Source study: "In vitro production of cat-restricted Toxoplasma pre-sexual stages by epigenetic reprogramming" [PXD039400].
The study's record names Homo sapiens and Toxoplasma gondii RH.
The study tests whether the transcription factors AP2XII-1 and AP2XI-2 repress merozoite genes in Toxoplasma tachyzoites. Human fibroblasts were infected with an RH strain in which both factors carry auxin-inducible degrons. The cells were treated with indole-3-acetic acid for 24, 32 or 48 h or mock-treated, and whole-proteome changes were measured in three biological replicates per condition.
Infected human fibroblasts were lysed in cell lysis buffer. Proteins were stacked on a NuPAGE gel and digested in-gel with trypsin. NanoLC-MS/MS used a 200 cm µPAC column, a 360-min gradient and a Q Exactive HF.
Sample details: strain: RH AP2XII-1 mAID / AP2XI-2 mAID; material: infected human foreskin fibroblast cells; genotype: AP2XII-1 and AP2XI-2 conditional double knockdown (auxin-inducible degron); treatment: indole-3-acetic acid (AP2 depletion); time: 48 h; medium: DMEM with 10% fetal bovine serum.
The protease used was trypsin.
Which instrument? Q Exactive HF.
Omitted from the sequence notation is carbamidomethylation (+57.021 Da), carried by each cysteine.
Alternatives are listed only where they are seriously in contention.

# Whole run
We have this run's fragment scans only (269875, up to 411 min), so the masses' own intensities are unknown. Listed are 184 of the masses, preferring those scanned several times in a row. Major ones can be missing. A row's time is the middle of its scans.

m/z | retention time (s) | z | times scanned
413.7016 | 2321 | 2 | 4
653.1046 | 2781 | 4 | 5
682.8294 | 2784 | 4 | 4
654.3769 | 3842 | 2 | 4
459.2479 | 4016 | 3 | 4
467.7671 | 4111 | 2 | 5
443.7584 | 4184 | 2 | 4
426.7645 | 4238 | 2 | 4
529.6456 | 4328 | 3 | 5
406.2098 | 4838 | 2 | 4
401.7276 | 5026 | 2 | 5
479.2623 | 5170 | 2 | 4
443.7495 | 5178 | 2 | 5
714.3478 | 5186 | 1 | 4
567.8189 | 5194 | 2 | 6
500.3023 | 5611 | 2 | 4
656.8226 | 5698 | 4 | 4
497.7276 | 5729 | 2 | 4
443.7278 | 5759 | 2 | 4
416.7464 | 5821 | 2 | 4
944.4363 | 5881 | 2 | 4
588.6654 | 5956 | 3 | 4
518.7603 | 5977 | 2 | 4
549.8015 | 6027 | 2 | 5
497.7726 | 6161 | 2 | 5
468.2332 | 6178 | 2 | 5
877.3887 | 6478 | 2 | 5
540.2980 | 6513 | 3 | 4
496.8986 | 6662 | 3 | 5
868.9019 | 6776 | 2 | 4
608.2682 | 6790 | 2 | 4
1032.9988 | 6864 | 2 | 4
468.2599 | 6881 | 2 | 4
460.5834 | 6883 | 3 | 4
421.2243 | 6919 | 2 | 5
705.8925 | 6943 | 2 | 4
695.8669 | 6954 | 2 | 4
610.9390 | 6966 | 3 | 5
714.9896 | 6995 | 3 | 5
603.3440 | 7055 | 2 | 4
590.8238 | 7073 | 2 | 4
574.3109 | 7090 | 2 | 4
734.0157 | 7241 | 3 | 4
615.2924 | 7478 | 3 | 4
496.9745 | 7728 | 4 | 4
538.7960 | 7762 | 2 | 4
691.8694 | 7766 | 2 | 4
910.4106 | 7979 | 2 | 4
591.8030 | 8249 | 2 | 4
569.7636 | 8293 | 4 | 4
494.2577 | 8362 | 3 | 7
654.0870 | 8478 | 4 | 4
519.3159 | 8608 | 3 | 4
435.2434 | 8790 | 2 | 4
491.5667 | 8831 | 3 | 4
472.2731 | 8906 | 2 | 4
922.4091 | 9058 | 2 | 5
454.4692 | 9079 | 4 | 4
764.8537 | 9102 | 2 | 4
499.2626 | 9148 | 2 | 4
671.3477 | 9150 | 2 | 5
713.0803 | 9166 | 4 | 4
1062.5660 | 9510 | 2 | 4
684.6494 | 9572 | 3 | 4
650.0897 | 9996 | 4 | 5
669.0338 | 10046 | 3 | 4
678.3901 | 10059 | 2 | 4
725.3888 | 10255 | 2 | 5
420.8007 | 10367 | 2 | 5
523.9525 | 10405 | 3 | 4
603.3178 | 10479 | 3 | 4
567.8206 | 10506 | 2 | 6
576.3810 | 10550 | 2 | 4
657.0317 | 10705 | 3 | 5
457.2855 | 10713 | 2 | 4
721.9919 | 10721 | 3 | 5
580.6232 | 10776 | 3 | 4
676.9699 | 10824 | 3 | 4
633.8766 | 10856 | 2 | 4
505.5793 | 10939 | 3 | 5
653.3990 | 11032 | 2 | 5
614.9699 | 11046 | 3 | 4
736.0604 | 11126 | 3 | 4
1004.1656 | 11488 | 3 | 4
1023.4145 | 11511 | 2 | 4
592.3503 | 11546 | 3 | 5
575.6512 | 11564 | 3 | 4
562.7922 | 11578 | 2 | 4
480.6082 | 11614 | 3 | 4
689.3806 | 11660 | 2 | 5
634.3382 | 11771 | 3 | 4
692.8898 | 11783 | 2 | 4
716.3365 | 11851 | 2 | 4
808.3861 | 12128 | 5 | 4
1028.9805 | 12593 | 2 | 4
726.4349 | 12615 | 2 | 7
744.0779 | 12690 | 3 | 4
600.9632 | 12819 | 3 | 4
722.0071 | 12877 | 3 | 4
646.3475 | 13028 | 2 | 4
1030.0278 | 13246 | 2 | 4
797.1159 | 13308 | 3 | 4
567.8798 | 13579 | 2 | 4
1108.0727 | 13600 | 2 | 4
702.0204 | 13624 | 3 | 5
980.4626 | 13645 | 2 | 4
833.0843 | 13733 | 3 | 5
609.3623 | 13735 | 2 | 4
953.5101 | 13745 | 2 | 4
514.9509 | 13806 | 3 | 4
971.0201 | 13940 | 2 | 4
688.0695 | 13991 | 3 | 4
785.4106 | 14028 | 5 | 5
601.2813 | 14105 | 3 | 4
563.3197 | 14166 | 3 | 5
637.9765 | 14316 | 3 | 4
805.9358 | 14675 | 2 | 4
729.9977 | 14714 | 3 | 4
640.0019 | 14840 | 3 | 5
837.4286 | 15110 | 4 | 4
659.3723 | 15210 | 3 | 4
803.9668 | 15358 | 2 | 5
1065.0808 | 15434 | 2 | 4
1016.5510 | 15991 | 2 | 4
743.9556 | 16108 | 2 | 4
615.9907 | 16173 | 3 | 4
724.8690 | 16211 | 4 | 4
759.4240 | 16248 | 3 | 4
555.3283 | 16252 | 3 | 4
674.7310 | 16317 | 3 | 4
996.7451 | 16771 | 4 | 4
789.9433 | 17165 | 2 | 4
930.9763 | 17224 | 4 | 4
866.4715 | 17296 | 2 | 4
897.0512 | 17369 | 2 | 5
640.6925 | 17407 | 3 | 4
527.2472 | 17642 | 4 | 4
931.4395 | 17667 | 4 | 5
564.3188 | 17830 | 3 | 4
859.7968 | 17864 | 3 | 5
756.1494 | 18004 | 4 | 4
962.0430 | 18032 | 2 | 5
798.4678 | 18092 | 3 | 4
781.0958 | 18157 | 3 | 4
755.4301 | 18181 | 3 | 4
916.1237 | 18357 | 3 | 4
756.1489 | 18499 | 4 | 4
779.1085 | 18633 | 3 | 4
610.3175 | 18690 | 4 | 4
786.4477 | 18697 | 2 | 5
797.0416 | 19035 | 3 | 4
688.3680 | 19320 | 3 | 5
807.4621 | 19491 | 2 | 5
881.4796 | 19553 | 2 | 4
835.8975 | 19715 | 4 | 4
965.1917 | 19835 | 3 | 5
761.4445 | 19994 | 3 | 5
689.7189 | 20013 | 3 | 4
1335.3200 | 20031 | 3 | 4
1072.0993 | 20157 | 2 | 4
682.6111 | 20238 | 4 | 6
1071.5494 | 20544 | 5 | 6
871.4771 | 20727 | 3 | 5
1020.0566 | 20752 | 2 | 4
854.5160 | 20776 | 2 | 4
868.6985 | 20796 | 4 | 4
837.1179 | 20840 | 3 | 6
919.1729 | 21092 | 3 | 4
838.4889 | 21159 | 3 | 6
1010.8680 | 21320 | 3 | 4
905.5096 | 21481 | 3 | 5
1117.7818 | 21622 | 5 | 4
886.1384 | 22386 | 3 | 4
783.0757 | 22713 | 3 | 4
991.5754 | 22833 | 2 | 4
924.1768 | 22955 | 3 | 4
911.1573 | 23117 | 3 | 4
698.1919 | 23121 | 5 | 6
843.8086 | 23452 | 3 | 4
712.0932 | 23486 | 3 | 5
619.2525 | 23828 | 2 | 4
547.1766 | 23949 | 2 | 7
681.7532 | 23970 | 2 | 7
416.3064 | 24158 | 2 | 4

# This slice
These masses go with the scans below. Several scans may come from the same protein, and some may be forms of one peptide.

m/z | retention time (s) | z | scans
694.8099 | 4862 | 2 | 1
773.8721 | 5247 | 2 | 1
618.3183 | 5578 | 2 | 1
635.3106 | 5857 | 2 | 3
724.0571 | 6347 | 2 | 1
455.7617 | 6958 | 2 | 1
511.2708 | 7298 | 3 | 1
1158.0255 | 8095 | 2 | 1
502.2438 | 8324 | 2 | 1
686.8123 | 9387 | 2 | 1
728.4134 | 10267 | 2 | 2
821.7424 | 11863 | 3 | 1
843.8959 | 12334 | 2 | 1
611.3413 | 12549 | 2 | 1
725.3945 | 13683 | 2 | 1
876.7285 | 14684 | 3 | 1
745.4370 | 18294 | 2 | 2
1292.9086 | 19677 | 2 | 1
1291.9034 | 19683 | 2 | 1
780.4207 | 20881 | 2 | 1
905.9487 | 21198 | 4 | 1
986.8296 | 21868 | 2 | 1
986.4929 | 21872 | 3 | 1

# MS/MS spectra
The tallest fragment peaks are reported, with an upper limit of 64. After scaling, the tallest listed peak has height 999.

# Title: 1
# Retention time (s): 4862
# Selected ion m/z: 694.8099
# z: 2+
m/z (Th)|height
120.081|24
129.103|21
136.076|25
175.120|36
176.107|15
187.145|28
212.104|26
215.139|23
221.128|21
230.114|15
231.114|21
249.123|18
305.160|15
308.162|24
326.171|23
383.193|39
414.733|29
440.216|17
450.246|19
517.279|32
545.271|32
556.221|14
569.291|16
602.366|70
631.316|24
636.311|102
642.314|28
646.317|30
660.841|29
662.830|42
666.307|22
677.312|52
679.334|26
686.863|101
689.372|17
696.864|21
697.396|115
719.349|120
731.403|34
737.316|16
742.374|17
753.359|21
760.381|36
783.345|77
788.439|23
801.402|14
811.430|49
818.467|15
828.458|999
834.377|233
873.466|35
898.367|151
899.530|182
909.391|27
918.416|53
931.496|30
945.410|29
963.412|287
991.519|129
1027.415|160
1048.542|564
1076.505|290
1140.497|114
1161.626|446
Rank 1: FTLEDM[+15.9949]GEQFR (highly likely, 90%)
From: signal-recognition-particle GTPase (BN1205_097130, B6K8Z8, Toxoplasma gondii)
Assigned peaks: 1076.505: y9-CH4SO, 963.412: y8-CH4SO, 834.377: y7-CH4SO, 1027.415: y8, 898.367: y7, 719.349: y6-CH4SO, 1140.497: y9, 636.311: y5, 783.345: y6, 175.120: y1, 120.081: imm F, 231.114: b2-H2O, 221.128: a2, 450.246: y3, 249.123: b2, 305.160: y2-NH3

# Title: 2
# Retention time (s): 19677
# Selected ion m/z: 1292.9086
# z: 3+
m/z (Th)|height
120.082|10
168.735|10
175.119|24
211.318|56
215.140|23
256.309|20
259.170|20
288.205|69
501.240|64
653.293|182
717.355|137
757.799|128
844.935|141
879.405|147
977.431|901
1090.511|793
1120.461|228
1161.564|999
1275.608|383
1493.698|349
Rank 1: THGEDIFGSSDSASGDTGFADDLTSELALMEQDADLR isolated at M+3 (about even, 60%)
From: SNARE domain-containing protein (BN1205_003950, B9PQY9, Toxoplasma gondii), if the peptide is right
Assigned peaks: 1161.564: y10, 977.431: y8, 1090.511: y9, 653.293: b6, 717.355: y6, 288.205: y2, 175.119: y1, 215.140: int LT, 120.082: imm F

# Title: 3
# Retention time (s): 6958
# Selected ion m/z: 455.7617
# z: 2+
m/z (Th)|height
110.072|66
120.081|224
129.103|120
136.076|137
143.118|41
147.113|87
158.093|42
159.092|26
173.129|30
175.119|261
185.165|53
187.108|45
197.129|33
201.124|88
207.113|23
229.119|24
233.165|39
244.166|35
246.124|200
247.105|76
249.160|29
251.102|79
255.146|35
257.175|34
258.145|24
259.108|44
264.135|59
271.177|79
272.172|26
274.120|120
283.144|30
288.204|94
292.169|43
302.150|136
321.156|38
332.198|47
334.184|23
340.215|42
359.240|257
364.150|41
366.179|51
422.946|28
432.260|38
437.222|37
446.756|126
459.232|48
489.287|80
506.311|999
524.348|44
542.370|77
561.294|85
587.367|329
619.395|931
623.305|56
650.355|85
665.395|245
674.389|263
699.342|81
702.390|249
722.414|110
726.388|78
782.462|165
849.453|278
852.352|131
Rank 1: QYIFALR (almost certain, 99%)
From: Uncharacterized protein (BN1205_081940, V4ZJ32, Toxoplasma gondii)
Assigned peaks: 506.311: y4, 619.395: y5, 175.119: y1, 359.240: y3, 120.081: imm F, 782.462: y6, 136.076: imm Y, 446.756: parent-H2O 2+, 274.120: b2-H2O, 288.204: y2, 489.287: y4-NH3, 271.177: y2-NH3, 264.135: a2, 332.198: int IFA, 158.093: y1-NH3

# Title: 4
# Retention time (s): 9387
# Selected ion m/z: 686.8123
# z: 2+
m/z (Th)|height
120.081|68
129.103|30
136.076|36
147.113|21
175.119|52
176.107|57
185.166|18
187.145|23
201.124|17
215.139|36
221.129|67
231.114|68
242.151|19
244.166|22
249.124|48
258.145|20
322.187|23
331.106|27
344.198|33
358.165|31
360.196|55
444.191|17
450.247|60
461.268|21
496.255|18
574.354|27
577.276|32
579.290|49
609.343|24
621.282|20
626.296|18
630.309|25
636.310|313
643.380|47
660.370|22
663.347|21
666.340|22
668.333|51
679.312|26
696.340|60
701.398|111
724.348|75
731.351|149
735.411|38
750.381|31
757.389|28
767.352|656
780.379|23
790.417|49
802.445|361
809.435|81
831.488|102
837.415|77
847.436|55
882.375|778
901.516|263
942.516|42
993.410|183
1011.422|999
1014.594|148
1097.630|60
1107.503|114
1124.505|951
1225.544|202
Compared with scan 1, the neutral mass is about 16.00 Da lighter. Recurring here: scan 1's b2, y1, y3 and y5. Moved by the same mass: scan 1's y6 to 767.352, y7 to 882.375, y8 to 1011.422, y9 to 1124.505.
Rank 1: FTLEDMGEQFR (highly likely, 90%)
From: signal-recognition-particle GTPase (BN1205_097130, B6K8Z8, Toxoplasma gondii)
Assigned peaks: 1011.422: y8, 1124.505: y9, 882.375: y7, 767.352: y6, 636.310: y5, 1225.544: y10, 993.410: y8-H2O, 120.081: imm F, 231.114: b2-H2O, 221.129: a2, 450.247: y3, 175.119: y1, 579.290: y4, 249.124: b2, 215.139: int TL, 344.198: b3-H2O, 358.165: int LED, 187.145: int TL-CO, 322.187: y2
Likely interfering peptide: LVM[+15.9949]LVTGIENIR, charge 2, m/z 687.40; its peaks: 360.196: b3, 701.398: y6, 802.445: y7, 901.516: y8, 1014.594: y9

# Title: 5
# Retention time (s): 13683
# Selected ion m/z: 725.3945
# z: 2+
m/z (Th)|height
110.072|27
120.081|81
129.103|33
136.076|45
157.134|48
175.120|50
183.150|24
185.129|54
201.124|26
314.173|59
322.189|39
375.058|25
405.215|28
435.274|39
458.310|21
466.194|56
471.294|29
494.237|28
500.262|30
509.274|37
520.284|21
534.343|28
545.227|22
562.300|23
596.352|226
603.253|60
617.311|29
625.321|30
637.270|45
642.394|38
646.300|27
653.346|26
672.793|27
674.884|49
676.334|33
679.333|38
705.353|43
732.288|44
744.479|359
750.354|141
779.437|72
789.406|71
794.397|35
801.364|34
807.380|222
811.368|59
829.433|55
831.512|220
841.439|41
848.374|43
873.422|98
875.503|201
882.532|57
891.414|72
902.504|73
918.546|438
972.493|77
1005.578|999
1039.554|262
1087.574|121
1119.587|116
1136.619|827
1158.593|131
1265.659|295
Rank 1: ALEMSSSPLVFLR (almost certain, 99%)
From: Uncharacterized protein (BN1205_081940, V4ZJ32, Toxoplasma gondii)
Assigned peaks: 1005.578: y9, 1136.619: y10, 918.546: y8, 744.479: y6, 1265.659: y11, 831.512: y7, 1119.587: y10-NH3, 120.081: imm F, 314.173: b3, 185.129: b2, 175.120: y1, 157.134: a2, 435.274: y3, 534.343: y4

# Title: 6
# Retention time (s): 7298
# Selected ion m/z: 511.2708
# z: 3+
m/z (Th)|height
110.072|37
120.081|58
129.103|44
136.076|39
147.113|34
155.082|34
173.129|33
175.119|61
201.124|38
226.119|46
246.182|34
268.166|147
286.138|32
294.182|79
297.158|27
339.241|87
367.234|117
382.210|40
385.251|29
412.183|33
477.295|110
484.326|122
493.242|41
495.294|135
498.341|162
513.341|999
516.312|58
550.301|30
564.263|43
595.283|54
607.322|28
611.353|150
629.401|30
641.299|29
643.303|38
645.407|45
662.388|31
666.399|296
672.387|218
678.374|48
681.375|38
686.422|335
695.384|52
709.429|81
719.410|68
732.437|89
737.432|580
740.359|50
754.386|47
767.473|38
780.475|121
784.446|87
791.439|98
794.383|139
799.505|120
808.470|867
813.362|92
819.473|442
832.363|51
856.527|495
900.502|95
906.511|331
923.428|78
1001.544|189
Rank 1: IAQSMTDLHQIFK (highly likely, 90%)
From: SNARE domain-containing protein (BN1205_003950, B9PQY9, Toxoplasma gondii)
Assigned peaks: 672.387: y5, 1001.544: y8, 268.166: y4 2+, 900.502: y7, 294.182: y2, 120.081: imm F, 129.103: y1-H2O, 382.210: b4-H2O, 110.072: imm H, 147.113: y1

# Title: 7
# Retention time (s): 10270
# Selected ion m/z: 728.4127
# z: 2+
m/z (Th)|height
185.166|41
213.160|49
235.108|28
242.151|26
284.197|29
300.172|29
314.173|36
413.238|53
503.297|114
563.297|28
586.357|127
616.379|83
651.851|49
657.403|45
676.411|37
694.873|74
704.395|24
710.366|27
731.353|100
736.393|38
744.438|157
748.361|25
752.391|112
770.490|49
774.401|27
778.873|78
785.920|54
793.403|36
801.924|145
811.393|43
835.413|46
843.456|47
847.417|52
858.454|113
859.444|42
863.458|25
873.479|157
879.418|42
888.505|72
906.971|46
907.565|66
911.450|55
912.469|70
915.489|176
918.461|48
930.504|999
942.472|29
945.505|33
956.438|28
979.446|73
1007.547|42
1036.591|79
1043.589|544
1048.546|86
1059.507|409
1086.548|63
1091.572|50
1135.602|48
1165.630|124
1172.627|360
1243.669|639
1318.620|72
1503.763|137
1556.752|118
Rank 1: VLAELGEQISGALR (almost certain, 99%)
From: signal-recognition-particle GTPase (BN1205_097130, B6K8Z8, Toxoplasma gondii)
Assigned peaks: 930.504: y9, 1243.669: y12, 1043.589: y10, 1172.627: y11, 744.438: y7, 873.479: y8, 503.297: y5, 616.379: y6, 413.238: b4, 213.160: b2, 185.166: a2, 314.173: int LAE, 284.197: b3, 242.151: int QI

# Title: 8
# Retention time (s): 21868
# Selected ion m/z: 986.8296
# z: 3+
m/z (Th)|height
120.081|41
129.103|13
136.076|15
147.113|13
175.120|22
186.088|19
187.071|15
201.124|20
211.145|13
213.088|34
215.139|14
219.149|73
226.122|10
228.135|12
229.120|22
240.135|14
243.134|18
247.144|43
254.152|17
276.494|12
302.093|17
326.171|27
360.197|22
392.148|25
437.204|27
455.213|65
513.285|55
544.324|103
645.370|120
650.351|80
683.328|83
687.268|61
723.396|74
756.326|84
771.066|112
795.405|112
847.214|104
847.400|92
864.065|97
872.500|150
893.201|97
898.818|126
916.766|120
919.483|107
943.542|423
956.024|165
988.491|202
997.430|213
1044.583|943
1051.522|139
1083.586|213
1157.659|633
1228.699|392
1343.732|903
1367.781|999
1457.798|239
Rank 1: VFEDGEGQANPDLEIDALTANLTHLFK isolated at M+1 (highly likely, 85%)
From: SNARE domain-containing protein (BN1205_003950, B9PQY9, Toxoplasma gondii)
Assigned peaks: 1044.583: y9, 1343.732: y12, 1157.659: y10, 943.542: y8, 1228.699: y11, 956.024: y17 2+, 872.500: y7, 645.370: y5, 544.324: y4, 683.328: int PDLEID, 219.149: a2, 455.213: int PDLE, 247.144: b2, 120.081: imm F, 213.088: int PD, 326.171: int PDL, 392.148: int FED, 229.120: int DL, 201.124: int DL-CO, 186.088: int GQ, 243.134: int LE, 187.071: int GE, 215.139: int LT, 129.103: y1-H2O, 147.113: y1, 228.135: int NL

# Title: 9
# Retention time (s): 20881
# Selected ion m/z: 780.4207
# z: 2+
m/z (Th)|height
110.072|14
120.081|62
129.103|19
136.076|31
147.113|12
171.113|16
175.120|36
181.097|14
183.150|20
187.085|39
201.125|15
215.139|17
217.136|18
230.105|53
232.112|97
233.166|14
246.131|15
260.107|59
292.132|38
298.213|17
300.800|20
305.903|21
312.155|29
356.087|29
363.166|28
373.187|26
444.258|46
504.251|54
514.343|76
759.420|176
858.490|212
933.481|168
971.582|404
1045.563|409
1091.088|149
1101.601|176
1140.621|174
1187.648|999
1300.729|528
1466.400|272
Rank 1: CVISEIVAMLTPAR (almost certain, 99%)
From: signal-recognition-particle GTPase (BN1205_097130, B6K8Z8, Toxoplasma gondii)
Assigned peaks: 1187.648: y11, 1300.729: y12, 971.582: y9, 858.490: y8, 759.420: y7, 232.112: a2, 260.107: b2, 444.258: y4, 175.120: y1, 373.187: b3, 215.139: int LT, 171.113: int VA, 201.125: int IS

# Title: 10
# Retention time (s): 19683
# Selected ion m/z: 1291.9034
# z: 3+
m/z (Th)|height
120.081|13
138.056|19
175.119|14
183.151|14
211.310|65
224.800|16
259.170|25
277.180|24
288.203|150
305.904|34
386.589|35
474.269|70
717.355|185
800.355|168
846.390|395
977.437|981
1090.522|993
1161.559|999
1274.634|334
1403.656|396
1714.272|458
Rank 1: THGEDIFGSSDSASGDTGFADDLTSELALMEQDADLR (highly likely, 90%)
From: SNARE domain-containing protein (BN1205_003950, B9PQY9, Toxoplasma gondii)
Assigned peaks: 1161.559: y10, 1090.522: y9, 977.437: y8, 846.390: y7, 1274.634: y11, 717.355: y6, 800.355: b7, 288.203: y2, 474.269: y4, 175.119: y1, 120.081: imm F

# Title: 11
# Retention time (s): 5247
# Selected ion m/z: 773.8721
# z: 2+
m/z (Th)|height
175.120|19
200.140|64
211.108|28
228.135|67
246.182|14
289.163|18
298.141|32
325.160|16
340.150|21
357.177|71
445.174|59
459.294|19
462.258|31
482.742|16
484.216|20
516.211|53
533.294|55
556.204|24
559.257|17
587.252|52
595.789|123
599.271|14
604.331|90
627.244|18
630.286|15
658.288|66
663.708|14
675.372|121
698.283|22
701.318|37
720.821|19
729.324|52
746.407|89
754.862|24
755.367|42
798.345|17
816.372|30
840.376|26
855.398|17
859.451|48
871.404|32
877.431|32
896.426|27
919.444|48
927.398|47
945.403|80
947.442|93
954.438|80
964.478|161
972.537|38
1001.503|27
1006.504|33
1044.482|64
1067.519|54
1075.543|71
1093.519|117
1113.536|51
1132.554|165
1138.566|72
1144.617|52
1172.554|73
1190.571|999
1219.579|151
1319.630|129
Rank 1: NLEPEW[+31.9898]AAAASEVK (highly likely, 90%)
From: Protein disulfide-isomerase A6 (PDIA6, Q15084, Homo sapiens)
Assigned peaks: 1190.571: y11, 964.478: y9, 595.789: y11 2+, 675.372: y7, 1093.519: y10, 947.442: y9-NH3, 604.331: y6, 746.407: y8, 1172.554: y11-H2O, 357.177: b3, 228.135: b2, 658.288: int PEW[+31.9898]AAA, 200.140: a2, 445.174: int PEW[+31.9898], 533.294: y5, 516.211: int PEW[+31.9898]A, 587.252: int PEW[+31.9898]AA, 462.258: y4, 211.108: b2-NH3, 340.150: b3-NH3, 482.742: y9 2+, 246.182: y2

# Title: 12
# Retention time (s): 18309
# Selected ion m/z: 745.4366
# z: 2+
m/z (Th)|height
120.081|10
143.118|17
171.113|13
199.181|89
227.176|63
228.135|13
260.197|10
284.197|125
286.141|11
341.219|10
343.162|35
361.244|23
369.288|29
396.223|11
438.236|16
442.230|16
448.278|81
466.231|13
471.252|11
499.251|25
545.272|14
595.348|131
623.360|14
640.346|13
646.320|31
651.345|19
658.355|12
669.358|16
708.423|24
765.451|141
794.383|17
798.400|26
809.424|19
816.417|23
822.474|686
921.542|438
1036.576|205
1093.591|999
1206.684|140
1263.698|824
Rank 1: LLGLGDVGGLFSTLK (almost certain, 99%)
From: signal-recognition-particle GTPase (BN1205_097130, B6K8Z8, Toxoplasma gondii)
Assigned peaks: 1093.591: y11, 1263.698: y13, 822.474: y8, 921.542: y9, 1036.576: y10, 765.451: y7, 1206.684: y12, 595.348: y5, 284.197: b3, 199.181: a2, 448.278: y4, 227.176: b2, 343.162: int GLGD, 361.244: y3, 143.118: int LG-CO, 171.113: int LG, 228.135: int GLG, 286.141: int LGD, 260.197: y2, 120.081: imm F, 341.219: int LGLG

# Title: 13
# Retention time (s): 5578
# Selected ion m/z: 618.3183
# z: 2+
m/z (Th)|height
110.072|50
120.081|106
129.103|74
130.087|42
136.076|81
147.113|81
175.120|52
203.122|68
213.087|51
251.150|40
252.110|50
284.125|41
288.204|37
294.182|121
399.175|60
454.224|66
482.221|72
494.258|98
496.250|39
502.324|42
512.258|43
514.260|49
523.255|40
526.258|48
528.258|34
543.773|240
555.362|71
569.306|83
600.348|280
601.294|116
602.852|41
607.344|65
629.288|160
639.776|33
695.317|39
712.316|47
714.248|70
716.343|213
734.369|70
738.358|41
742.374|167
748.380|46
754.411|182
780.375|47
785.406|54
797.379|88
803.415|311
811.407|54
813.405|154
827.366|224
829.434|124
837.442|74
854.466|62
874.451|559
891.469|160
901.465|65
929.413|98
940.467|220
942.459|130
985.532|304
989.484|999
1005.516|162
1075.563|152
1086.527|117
Rank 1: MVNHFIAEFK (almost certain, 99%)
From: Heat shock cognate 71 kDa protein (HSPA8, P11142, Homo sapiens)
Assigned peaks: 874.451: y7-NH3, 754.411: y6, 742.374: b6, 1005.516: y8, 629.288: b5, 891.469: y7, 813.405: b7, 942.459: b8, 294.182: y2, 601.294: a5, 120.081: imm F, 494.258: y4, 147.113: y1, 129.103: y1-H2O, 482.221: b4, 203.122: a2, 454.224: a4, 607.344: y5, 399.175: int NHF, 110.072: imm H, 130.087: y1-NH3
Likely interfering peptide: FPDAGEDELLK, charge 2, m/z 617.31; its peaks: 502.324: y4, 803.415: y7, 989.484: y9, 1086.527: y10

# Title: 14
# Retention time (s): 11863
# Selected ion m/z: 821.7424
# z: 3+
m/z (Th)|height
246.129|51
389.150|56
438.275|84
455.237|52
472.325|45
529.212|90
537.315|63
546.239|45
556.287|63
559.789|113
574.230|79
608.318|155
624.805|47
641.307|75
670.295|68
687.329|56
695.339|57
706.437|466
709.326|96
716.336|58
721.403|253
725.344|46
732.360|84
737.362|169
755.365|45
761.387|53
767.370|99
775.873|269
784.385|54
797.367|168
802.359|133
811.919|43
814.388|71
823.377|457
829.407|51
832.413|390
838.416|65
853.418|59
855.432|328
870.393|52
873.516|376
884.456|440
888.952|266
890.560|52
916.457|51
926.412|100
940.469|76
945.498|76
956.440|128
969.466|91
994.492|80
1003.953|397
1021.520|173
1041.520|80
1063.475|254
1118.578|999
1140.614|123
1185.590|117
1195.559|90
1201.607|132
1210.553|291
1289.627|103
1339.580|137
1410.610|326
Rank 1: ACDNLLLLSSSGNPHYLSAGAFR (almost certain, 99%)
From: Uncharacterized protein (BN1205_081940, V4ZJ32, Toxoplasma gondii)
Assigned peaks: 1118.578: y10, 884.456: y8, 832.413: y16 2+, 775.873: y15 2+, 888.952: y17 2+, 721.403: y7, 1021.520: y9, 608.318: y6, 559.789: y10 2+, 1289.627: y12, 767.370: y15-NH3 2+, 732.360: y14 2+, 574.230: b5, 945.498: y18 2+, 670.295: b6-NH3, 546.239: a5
Likely interfering peptide: EKFGAVFLWDSGSSVGEITGHNK, charge 3, m/z 822.41; its peaks: 455.237: y4, 556.287: y5, 855.432: y8, 1185.590: y12

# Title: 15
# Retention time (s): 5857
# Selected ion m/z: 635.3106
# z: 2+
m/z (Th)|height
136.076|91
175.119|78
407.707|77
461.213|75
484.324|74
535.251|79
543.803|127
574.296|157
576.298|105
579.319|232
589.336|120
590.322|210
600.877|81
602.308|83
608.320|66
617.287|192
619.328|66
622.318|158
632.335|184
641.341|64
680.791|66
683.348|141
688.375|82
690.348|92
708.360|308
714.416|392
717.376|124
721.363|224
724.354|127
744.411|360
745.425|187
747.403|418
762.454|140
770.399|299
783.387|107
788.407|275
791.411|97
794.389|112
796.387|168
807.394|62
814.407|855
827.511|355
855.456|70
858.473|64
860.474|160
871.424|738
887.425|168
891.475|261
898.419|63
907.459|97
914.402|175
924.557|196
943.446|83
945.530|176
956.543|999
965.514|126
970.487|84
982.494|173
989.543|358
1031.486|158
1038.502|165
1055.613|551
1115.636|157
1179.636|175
Rank 1: YDMIIVDTSGR (more likely than not, 75%)
From: signal-recognition-particle GTPase (BN1205_097130, B6K8Z8, Toxoplasma gondii), if the peptide is right
Assigned peaks: 747.403: y7, 617.287: y6-NH3, 1038.502: b9, 860.474: y8, 717.376: b6-H2O, 136.076: imm Y, 535.251: y5, 175.119: y1
Likely interfering peptide: GKETWGDGTVYEGEFVK, charge 3, m/z 634.64; its peaks: 579.319: y5, 708.360: y6, 871.424: y7, 970.487: y8, 1031.486: b10

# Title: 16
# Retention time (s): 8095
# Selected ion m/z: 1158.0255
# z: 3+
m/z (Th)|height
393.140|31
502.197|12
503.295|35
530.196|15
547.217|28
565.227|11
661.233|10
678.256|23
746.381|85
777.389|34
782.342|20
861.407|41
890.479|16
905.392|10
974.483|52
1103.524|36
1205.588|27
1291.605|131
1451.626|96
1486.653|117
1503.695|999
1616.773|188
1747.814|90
Rank 1: no peptide assigned
Several fragments fit a peptide of similar m/z: NDYATMLPDSTEIDQDTINR, charge 2, m/z 1156.52; its peaks: 393.140: b3, 503.295: y4, 565.227: b5, 746.381: y6, 861.407: y7, 1291.605: y11, 1503.695: y13, 1616.773: y14, 1747.814: y15

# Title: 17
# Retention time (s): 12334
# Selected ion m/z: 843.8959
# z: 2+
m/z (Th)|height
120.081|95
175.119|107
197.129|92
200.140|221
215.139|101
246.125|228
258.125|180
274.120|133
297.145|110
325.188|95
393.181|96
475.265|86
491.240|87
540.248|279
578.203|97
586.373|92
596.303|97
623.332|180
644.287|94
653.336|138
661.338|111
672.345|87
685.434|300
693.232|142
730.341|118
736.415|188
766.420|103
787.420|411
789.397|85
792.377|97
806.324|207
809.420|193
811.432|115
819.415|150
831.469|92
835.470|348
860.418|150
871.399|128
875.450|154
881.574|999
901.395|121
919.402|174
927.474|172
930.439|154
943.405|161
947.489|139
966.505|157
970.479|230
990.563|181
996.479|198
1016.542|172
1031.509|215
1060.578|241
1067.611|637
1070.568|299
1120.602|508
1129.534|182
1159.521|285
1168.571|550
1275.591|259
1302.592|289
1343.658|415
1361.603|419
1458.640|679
Rank 1: NLPSDYDDLLFMDK isolated at M+1 (almost certain, 99%)
From: Uncharacterized protein (BN1205_081940, V4ZJ32, Toxoplasma gondii)
Assigned peaks: 1458.640: y12, 1361.603: y11, 1159.521: y9, 540.248: y4, 1275.591: b11-H2O, 200.140: a2, 996.479: y8, 653.336: y5, 766.420: y6, 393.181: y3, 325.188: b3, 120.081: imm F

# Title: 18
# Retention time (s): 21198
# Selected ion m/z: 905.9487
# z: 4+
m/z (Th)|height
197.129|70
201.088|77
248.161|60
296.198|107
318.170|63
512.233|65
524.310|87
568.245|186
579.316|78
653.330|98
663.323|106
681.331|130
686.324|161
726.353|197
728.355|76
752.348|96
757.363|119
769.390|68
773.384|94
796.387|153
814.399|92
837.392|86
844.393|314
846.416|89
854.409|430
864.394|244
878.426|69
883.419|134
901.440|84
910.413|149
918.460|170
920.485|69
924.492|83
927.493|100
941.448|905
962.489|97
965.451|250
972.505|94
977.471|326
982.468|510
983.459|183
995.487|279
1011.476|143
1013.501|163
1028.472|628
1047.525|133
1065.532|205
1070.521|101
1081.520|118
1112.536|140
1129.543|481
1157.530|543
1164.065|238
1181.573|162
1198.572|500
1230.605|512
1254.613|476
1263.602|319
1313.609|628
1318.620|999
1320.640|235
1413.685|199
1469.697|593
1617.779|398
Rank 1: AEATPVVLDSLEAWNALSHFGVGVESPSASTHADR (highly likely, 90%)
From: Uncharacterized protein (BN1205_081940, V4ZJ32, Toxoplasma gondii)
Assigned peaks: 941.448: y9, 1028.472: y10, 1313.609: y13, 1469.697: y15, 1157.530: y11, 1198.572: y23 2+, 977.471: y19 2+, 844.393: y8, 726.353: y15-H2O 2+, 686.324: y6, 757.363: y7, 296.198: int PVV, 524.310: int PVVLD, 901.440: parent-H2O 4+, 201.088: b2

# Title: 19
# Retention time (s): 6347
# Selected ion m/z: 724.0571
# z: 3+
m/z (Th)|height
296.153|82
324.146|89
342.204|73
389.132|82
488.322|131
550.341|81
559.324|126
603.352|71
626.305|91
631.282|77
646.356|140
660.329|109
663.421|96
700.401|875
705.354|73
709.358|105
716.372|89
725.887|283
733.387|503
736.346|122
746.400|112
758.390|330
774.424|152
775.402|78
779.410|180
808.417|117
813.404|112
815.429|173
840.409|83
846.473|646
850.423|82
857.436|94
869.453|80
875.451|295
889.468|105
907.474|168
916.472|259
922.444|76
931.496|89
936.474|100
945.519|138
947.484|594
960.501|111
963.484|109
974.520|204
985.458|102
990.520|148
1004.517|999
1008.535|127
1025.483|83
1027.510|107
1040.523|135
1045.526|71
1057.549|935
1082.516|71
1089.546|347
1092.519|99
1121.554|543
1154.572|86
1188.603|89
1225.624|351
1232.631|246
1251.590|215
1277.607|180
Rank 1: SLLGTTHVSSGNAVISSPISSR (highly likely, 90%)
From: SNARE domain-containing protein (BN1205_003950, B9PQY9, Toxoplasma gondii)
Assigned peaks: 846.473: y8, 733.387: y7, 1225.624: b13, 646.356: y6, 1040.523: b11, 559.324: y5, 716.372: y7-NH3, 1154.572: b12
Likely interfering peptide: VVTHLLEDTNETDPDTLVR, charge 3, m/z 723.04; its peaks: 488.322: y4, 550.341: b5, 603.352: y5, 663.421: b6, 700.401: y6, 815.429: y7, 916.472: y8, 1008.535: b9, 1045.526: y9

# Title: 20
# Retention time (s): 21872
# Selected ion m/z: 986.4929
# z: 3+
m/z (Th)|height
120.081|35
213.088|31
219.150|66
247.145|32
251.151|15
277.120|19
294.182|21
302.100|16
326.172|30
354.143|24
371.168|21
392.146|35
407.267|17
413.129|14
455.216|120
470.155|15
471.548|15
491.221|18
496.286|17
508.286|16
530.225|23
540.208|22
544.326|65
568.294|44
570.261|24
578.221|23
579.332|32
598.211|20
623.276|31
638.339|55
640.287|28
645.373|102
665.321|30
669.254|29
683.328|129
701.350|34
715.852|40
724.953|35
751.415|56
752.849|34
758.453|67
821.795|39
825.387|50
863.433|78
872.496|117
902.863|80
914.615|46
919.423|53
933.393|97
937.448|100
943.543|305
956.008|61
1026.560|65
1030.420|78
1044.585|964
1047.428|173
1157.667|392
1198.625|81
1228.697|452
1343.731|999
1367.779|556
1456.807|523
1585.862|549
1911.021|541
Rank 1: VFEDGEGQANPDLEIDALTANLTHLFK (almost certain, 99%)
From: SNARE domain-containing protein (BN1205_003950, B9PQY9, Toxoplasma gondii)
Assigned peaks: 1343.731: y12, 1044.585: y9, 1585.862: y14, 1911.021: y17, 1456.807: y13, 1228.697: y11, 1157.667: y10, 943.543: y8, 1047.428: b10, 683.328: int PDLEID, 455.216: int PDLE, 872.496: y7, 645.373: y5, 933.393: b9, 1030.420: b10-NH3, 758.453: y6, 219.150: a2, 544.326: y4, 1026.560: y9-H2O, 956.008: y17 2+, 568.294: int PDLEI, 120.081: imm F, 392.146: int FED, 579.332: y10 2+, 247.145: b2, 213.088: int PD, 326.172: int PDL, 530.225: b5-H2O, 294.182: y2, 371.168: int GQAN, 277.120: int FE, 491.221: b4, 407.267: y3, 302.100: int EDG, 251.151: int HL

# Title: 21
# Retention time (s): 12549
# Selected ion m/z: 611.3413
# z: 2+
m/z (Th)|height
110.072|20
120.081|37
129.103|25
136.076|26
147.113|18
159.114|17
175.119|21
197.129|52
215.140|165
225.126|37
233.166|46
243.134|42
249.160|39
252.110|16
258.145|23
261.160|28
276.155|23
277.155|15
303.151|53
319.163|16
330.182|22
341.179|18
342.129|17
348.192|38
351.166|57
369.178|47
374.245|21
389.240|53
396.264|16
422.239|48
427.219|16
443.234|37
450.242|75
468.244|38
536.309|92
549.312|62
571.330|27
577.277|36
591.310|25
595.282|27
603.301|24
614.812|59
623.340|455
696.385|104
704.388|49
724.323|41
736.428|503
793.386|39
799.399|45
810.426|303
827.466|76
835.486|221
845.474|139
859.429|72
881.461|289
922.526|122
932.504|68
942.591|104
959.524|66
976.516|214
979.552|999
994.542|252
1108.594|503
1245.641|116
Rank 1: EIGSVISFLEK (almost certain, 99%)
From: Uncharacterized protein (BN1205_081940, V4ZJ32, Toxoplasma gondii)
Assigned peaks: 979.552: y9, 736.428: y6, 623.340: y5, 835.486: y7, 215.140: a2, 922.526: y8, 536.309: y4, 389.240: y3, 369.178: b4-H2O, 233.166: int FL-CO, 243.134: b2, 348.192: int ISF, 468.244: b5-H2O, 225.126: b2-H2O, 120.081: imm F, 261.160: int FL, 129.103: y1-H2O, 258.145: y2-H2O, 276.155: y2, 330.182: int ISF-H2O, 147.113: y1
Likely interfering peptide: IEETLHNLANFVQFR, charge 3, m/z 610.99; its peaks: 175.119: y1, 549.312: y4, 696.385: y5, 810.426: y6, 881.461: y7, 994.542: y8, 1108.594: y9

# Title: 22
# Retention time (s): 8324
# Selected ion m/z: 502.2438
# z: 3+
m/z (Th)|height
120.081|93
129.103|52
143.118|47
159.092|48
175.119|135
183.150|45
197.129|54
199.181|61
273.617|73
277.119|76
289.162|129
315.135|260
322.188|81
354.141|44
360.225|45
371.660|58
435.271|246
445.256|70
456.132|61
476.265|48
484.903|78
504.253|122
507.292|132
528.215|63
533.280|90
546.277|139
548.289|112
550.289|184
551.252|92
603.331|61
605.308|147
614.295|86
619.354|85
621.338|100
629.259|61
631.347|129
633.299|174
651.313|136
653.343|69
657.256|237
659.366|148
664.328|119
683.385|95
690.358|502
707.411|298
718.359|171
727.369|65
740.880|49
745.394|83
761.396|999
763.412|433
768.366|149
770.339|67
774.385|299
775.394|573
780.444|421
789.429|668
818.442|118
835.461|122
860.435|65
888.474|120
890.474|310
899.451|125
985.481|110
Rank 1: ARFEELNADLFR plus an aluminium ion in place of three protons (+23.958 Da), site not determined (highly likely, 90%)
From: Heat shock cognate 71 kDa protein (HSPA8, P11142, Homo sapiens) (or a close relative)
Assigned peaks: 435.271: y3, 657.256: b5, 550.289: y4, 718.359: y6-NH3, 175.119: y1, 621.338: y5, 120.081: imm F, 533.280: y4-NH3, 322.188: y2, 770.339: b6, 528.215: b4, 629.259: a5, 603.331: y5-H2O

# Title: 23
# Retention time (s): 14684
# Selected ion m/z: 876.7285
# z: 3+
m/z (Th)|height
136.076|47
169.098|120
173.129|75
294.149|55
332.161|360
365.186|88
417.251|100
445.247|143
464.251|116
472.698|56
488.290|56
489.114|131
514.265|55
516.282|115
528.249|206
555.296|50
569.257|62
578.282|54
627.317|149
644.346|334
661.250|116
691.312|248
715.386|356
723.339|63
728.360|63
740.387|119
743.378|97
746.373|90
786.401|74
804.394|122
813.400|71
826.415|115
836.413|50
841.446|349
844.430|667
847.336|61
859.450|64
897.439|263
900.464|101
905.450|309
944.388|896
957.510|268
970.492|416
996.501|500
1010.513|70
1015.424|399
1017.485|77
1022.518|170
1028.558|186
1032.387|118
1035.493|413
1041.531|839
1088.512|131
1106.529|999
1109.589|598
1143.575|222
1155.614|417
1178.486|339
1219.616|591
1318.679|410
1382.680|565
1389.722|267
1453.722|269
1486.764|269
Rank 1: VLDSEDVWMVEFYAPWCGHCK (more likely than not, 80%)
From: Protein disulfide-isomerase A6 (PDIA6, Q15084, Homo sapiens), if the peptide is right
Assigned peaks: 944.388: y7, 1015.424: y8, 1178.486: y9, 661.250: y5, 847.336: y6, 472.698: y7 2+, 136.076: imm Y

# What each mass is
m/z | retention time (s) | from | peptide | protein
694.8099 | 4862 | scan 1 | FTLEDM[+15.9949]GEQFR | signal-recognition-particle GTPase (B6K8Z8)
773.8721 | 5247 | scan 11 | NLEPEW[+31.9898]AAAASEVK | PDIA6
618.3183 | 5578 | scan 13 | MVNHFIAEFK | HSPA8
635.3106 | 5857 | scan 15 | YDMIIVDTSGR (uncertain) | signal-recognition-particle GTPase (B6K8Z8), if the peptide is right
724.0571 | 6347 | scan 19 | SLLGTTHVSSGNAVISSPISSR | SNARE domain-containing protein (B9PQY9)
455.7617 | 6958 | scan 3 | QYIFALR | Uncharacterized protein (V4ZJ32)
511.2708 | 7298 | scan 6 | IAQSMTDLHQIFK | SNARE domain-containing protein (B9PQY9)
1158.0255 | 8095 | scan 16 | unlabelled | -
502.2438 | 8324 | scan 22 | ARFEELNADLFR and an aluminium ion in place of three protons (+23.958 Da), position not fixed by the fragments | HSPA8 (or a close relative)
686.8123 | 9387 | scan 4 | FTLEDMGEQFR | signal-recognition-particle GTPase (B6K8Z8)
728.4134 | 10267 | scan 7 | VLAELGEQISGALR | signal-recognition-particle GTPase (B6K8Z8)
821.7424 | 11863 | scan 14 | ACDNLLLLSSSGNPHYLSAGAFR | Uncharacterized protein (V4ZJ32)
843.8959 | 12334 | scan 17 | NLPSDYDDLLFMDK isolated at M+1 | Uncharacterized protein (V4ZJ32)
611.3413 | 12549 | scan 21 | EIGSVISFLEK | Uncharacterized protein (V4ZJ32)
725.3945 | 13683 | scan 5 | ALEMSSSPLVFLR | Uncharacterized protein (V4ZJ32)
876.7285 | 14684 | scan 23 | VLDSEDVWMVEFYAPWCGHCK (uncertain) | PDIA6, if the peptide is right
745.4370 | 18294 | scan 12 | LLGLGDVGGLFSTLK | signal-recognition-particle GTPase (B6K8Z8)
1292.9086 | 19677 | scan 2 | THGEDIFGSSDSASGDTGFADDLTSELALMEQDADLR isolated at M+3 (uncertain) | SNARE domain-containing protein (B9PQY9), if the peptide is right
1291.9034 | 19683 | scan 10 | THGEDIFGSSDSASGDTGFADDLTSELALMEQDADLR | SNARE domain-containing protein (B9PQY9)
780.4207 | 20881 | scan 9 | CVISEIVAMLTPAR | signal-recognition-particle GTPase (B6K8Z8)
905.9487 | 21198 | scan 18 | AEATPVVLDSLEAWNALSHFGVGVESPSASTHADR | Uncharacterized protein (V4ZJ32)
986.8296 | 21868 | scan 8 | VFEDGEGQANPDLEIDALTANLTHLFK isolated at M+1 | SNARE domain-containing protein (B9PQY9)
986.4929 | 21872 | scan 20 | VFEDGEGQANPDLEIDALTANLTHLFK | SNARE domain-containing protein (B9PQY9)

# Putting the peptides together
- Scans 1, 4, 7, 9 and 12: 4 peptides of signal-recognition-particle GTPase (BN1205_097130, B6K8Z8, Toxoplasma gondii). These scans cover residues 2-15, 150-163, 366-380 and 400-410 of its 582 residues. Scan 15 may belong here too.
- Scans 3, 5, 14, 17, 18 and 21: 6 peptides of Uncharacterized protein (BN1205_081940, V4ZJ32, Toxoplasma gondii). These scans cover residues 296-308, 468-478, 535-541, 563-597, 724-746 and 1169-1182 of its 1284 residues.
- Scans 6, 8, 10, 19 and 20: 4 peptides of SNARE domain-containing protein (BN1205_003950, B9PQY9, Toxoplasma gondii). These scans cover residues 31-52, 114-140, 199-235 and 242-254 of its 323 residues. Scan 2 may belong here too.
- Scans 13 and 22: 2 peptides of Heat shock cognate 71 kDa protein (HSPA8, P11142, Homo sapiens). These scans cover residues 237-246 and 300-311 of its 646 residues. 1 of the peptides could also come from a close relative.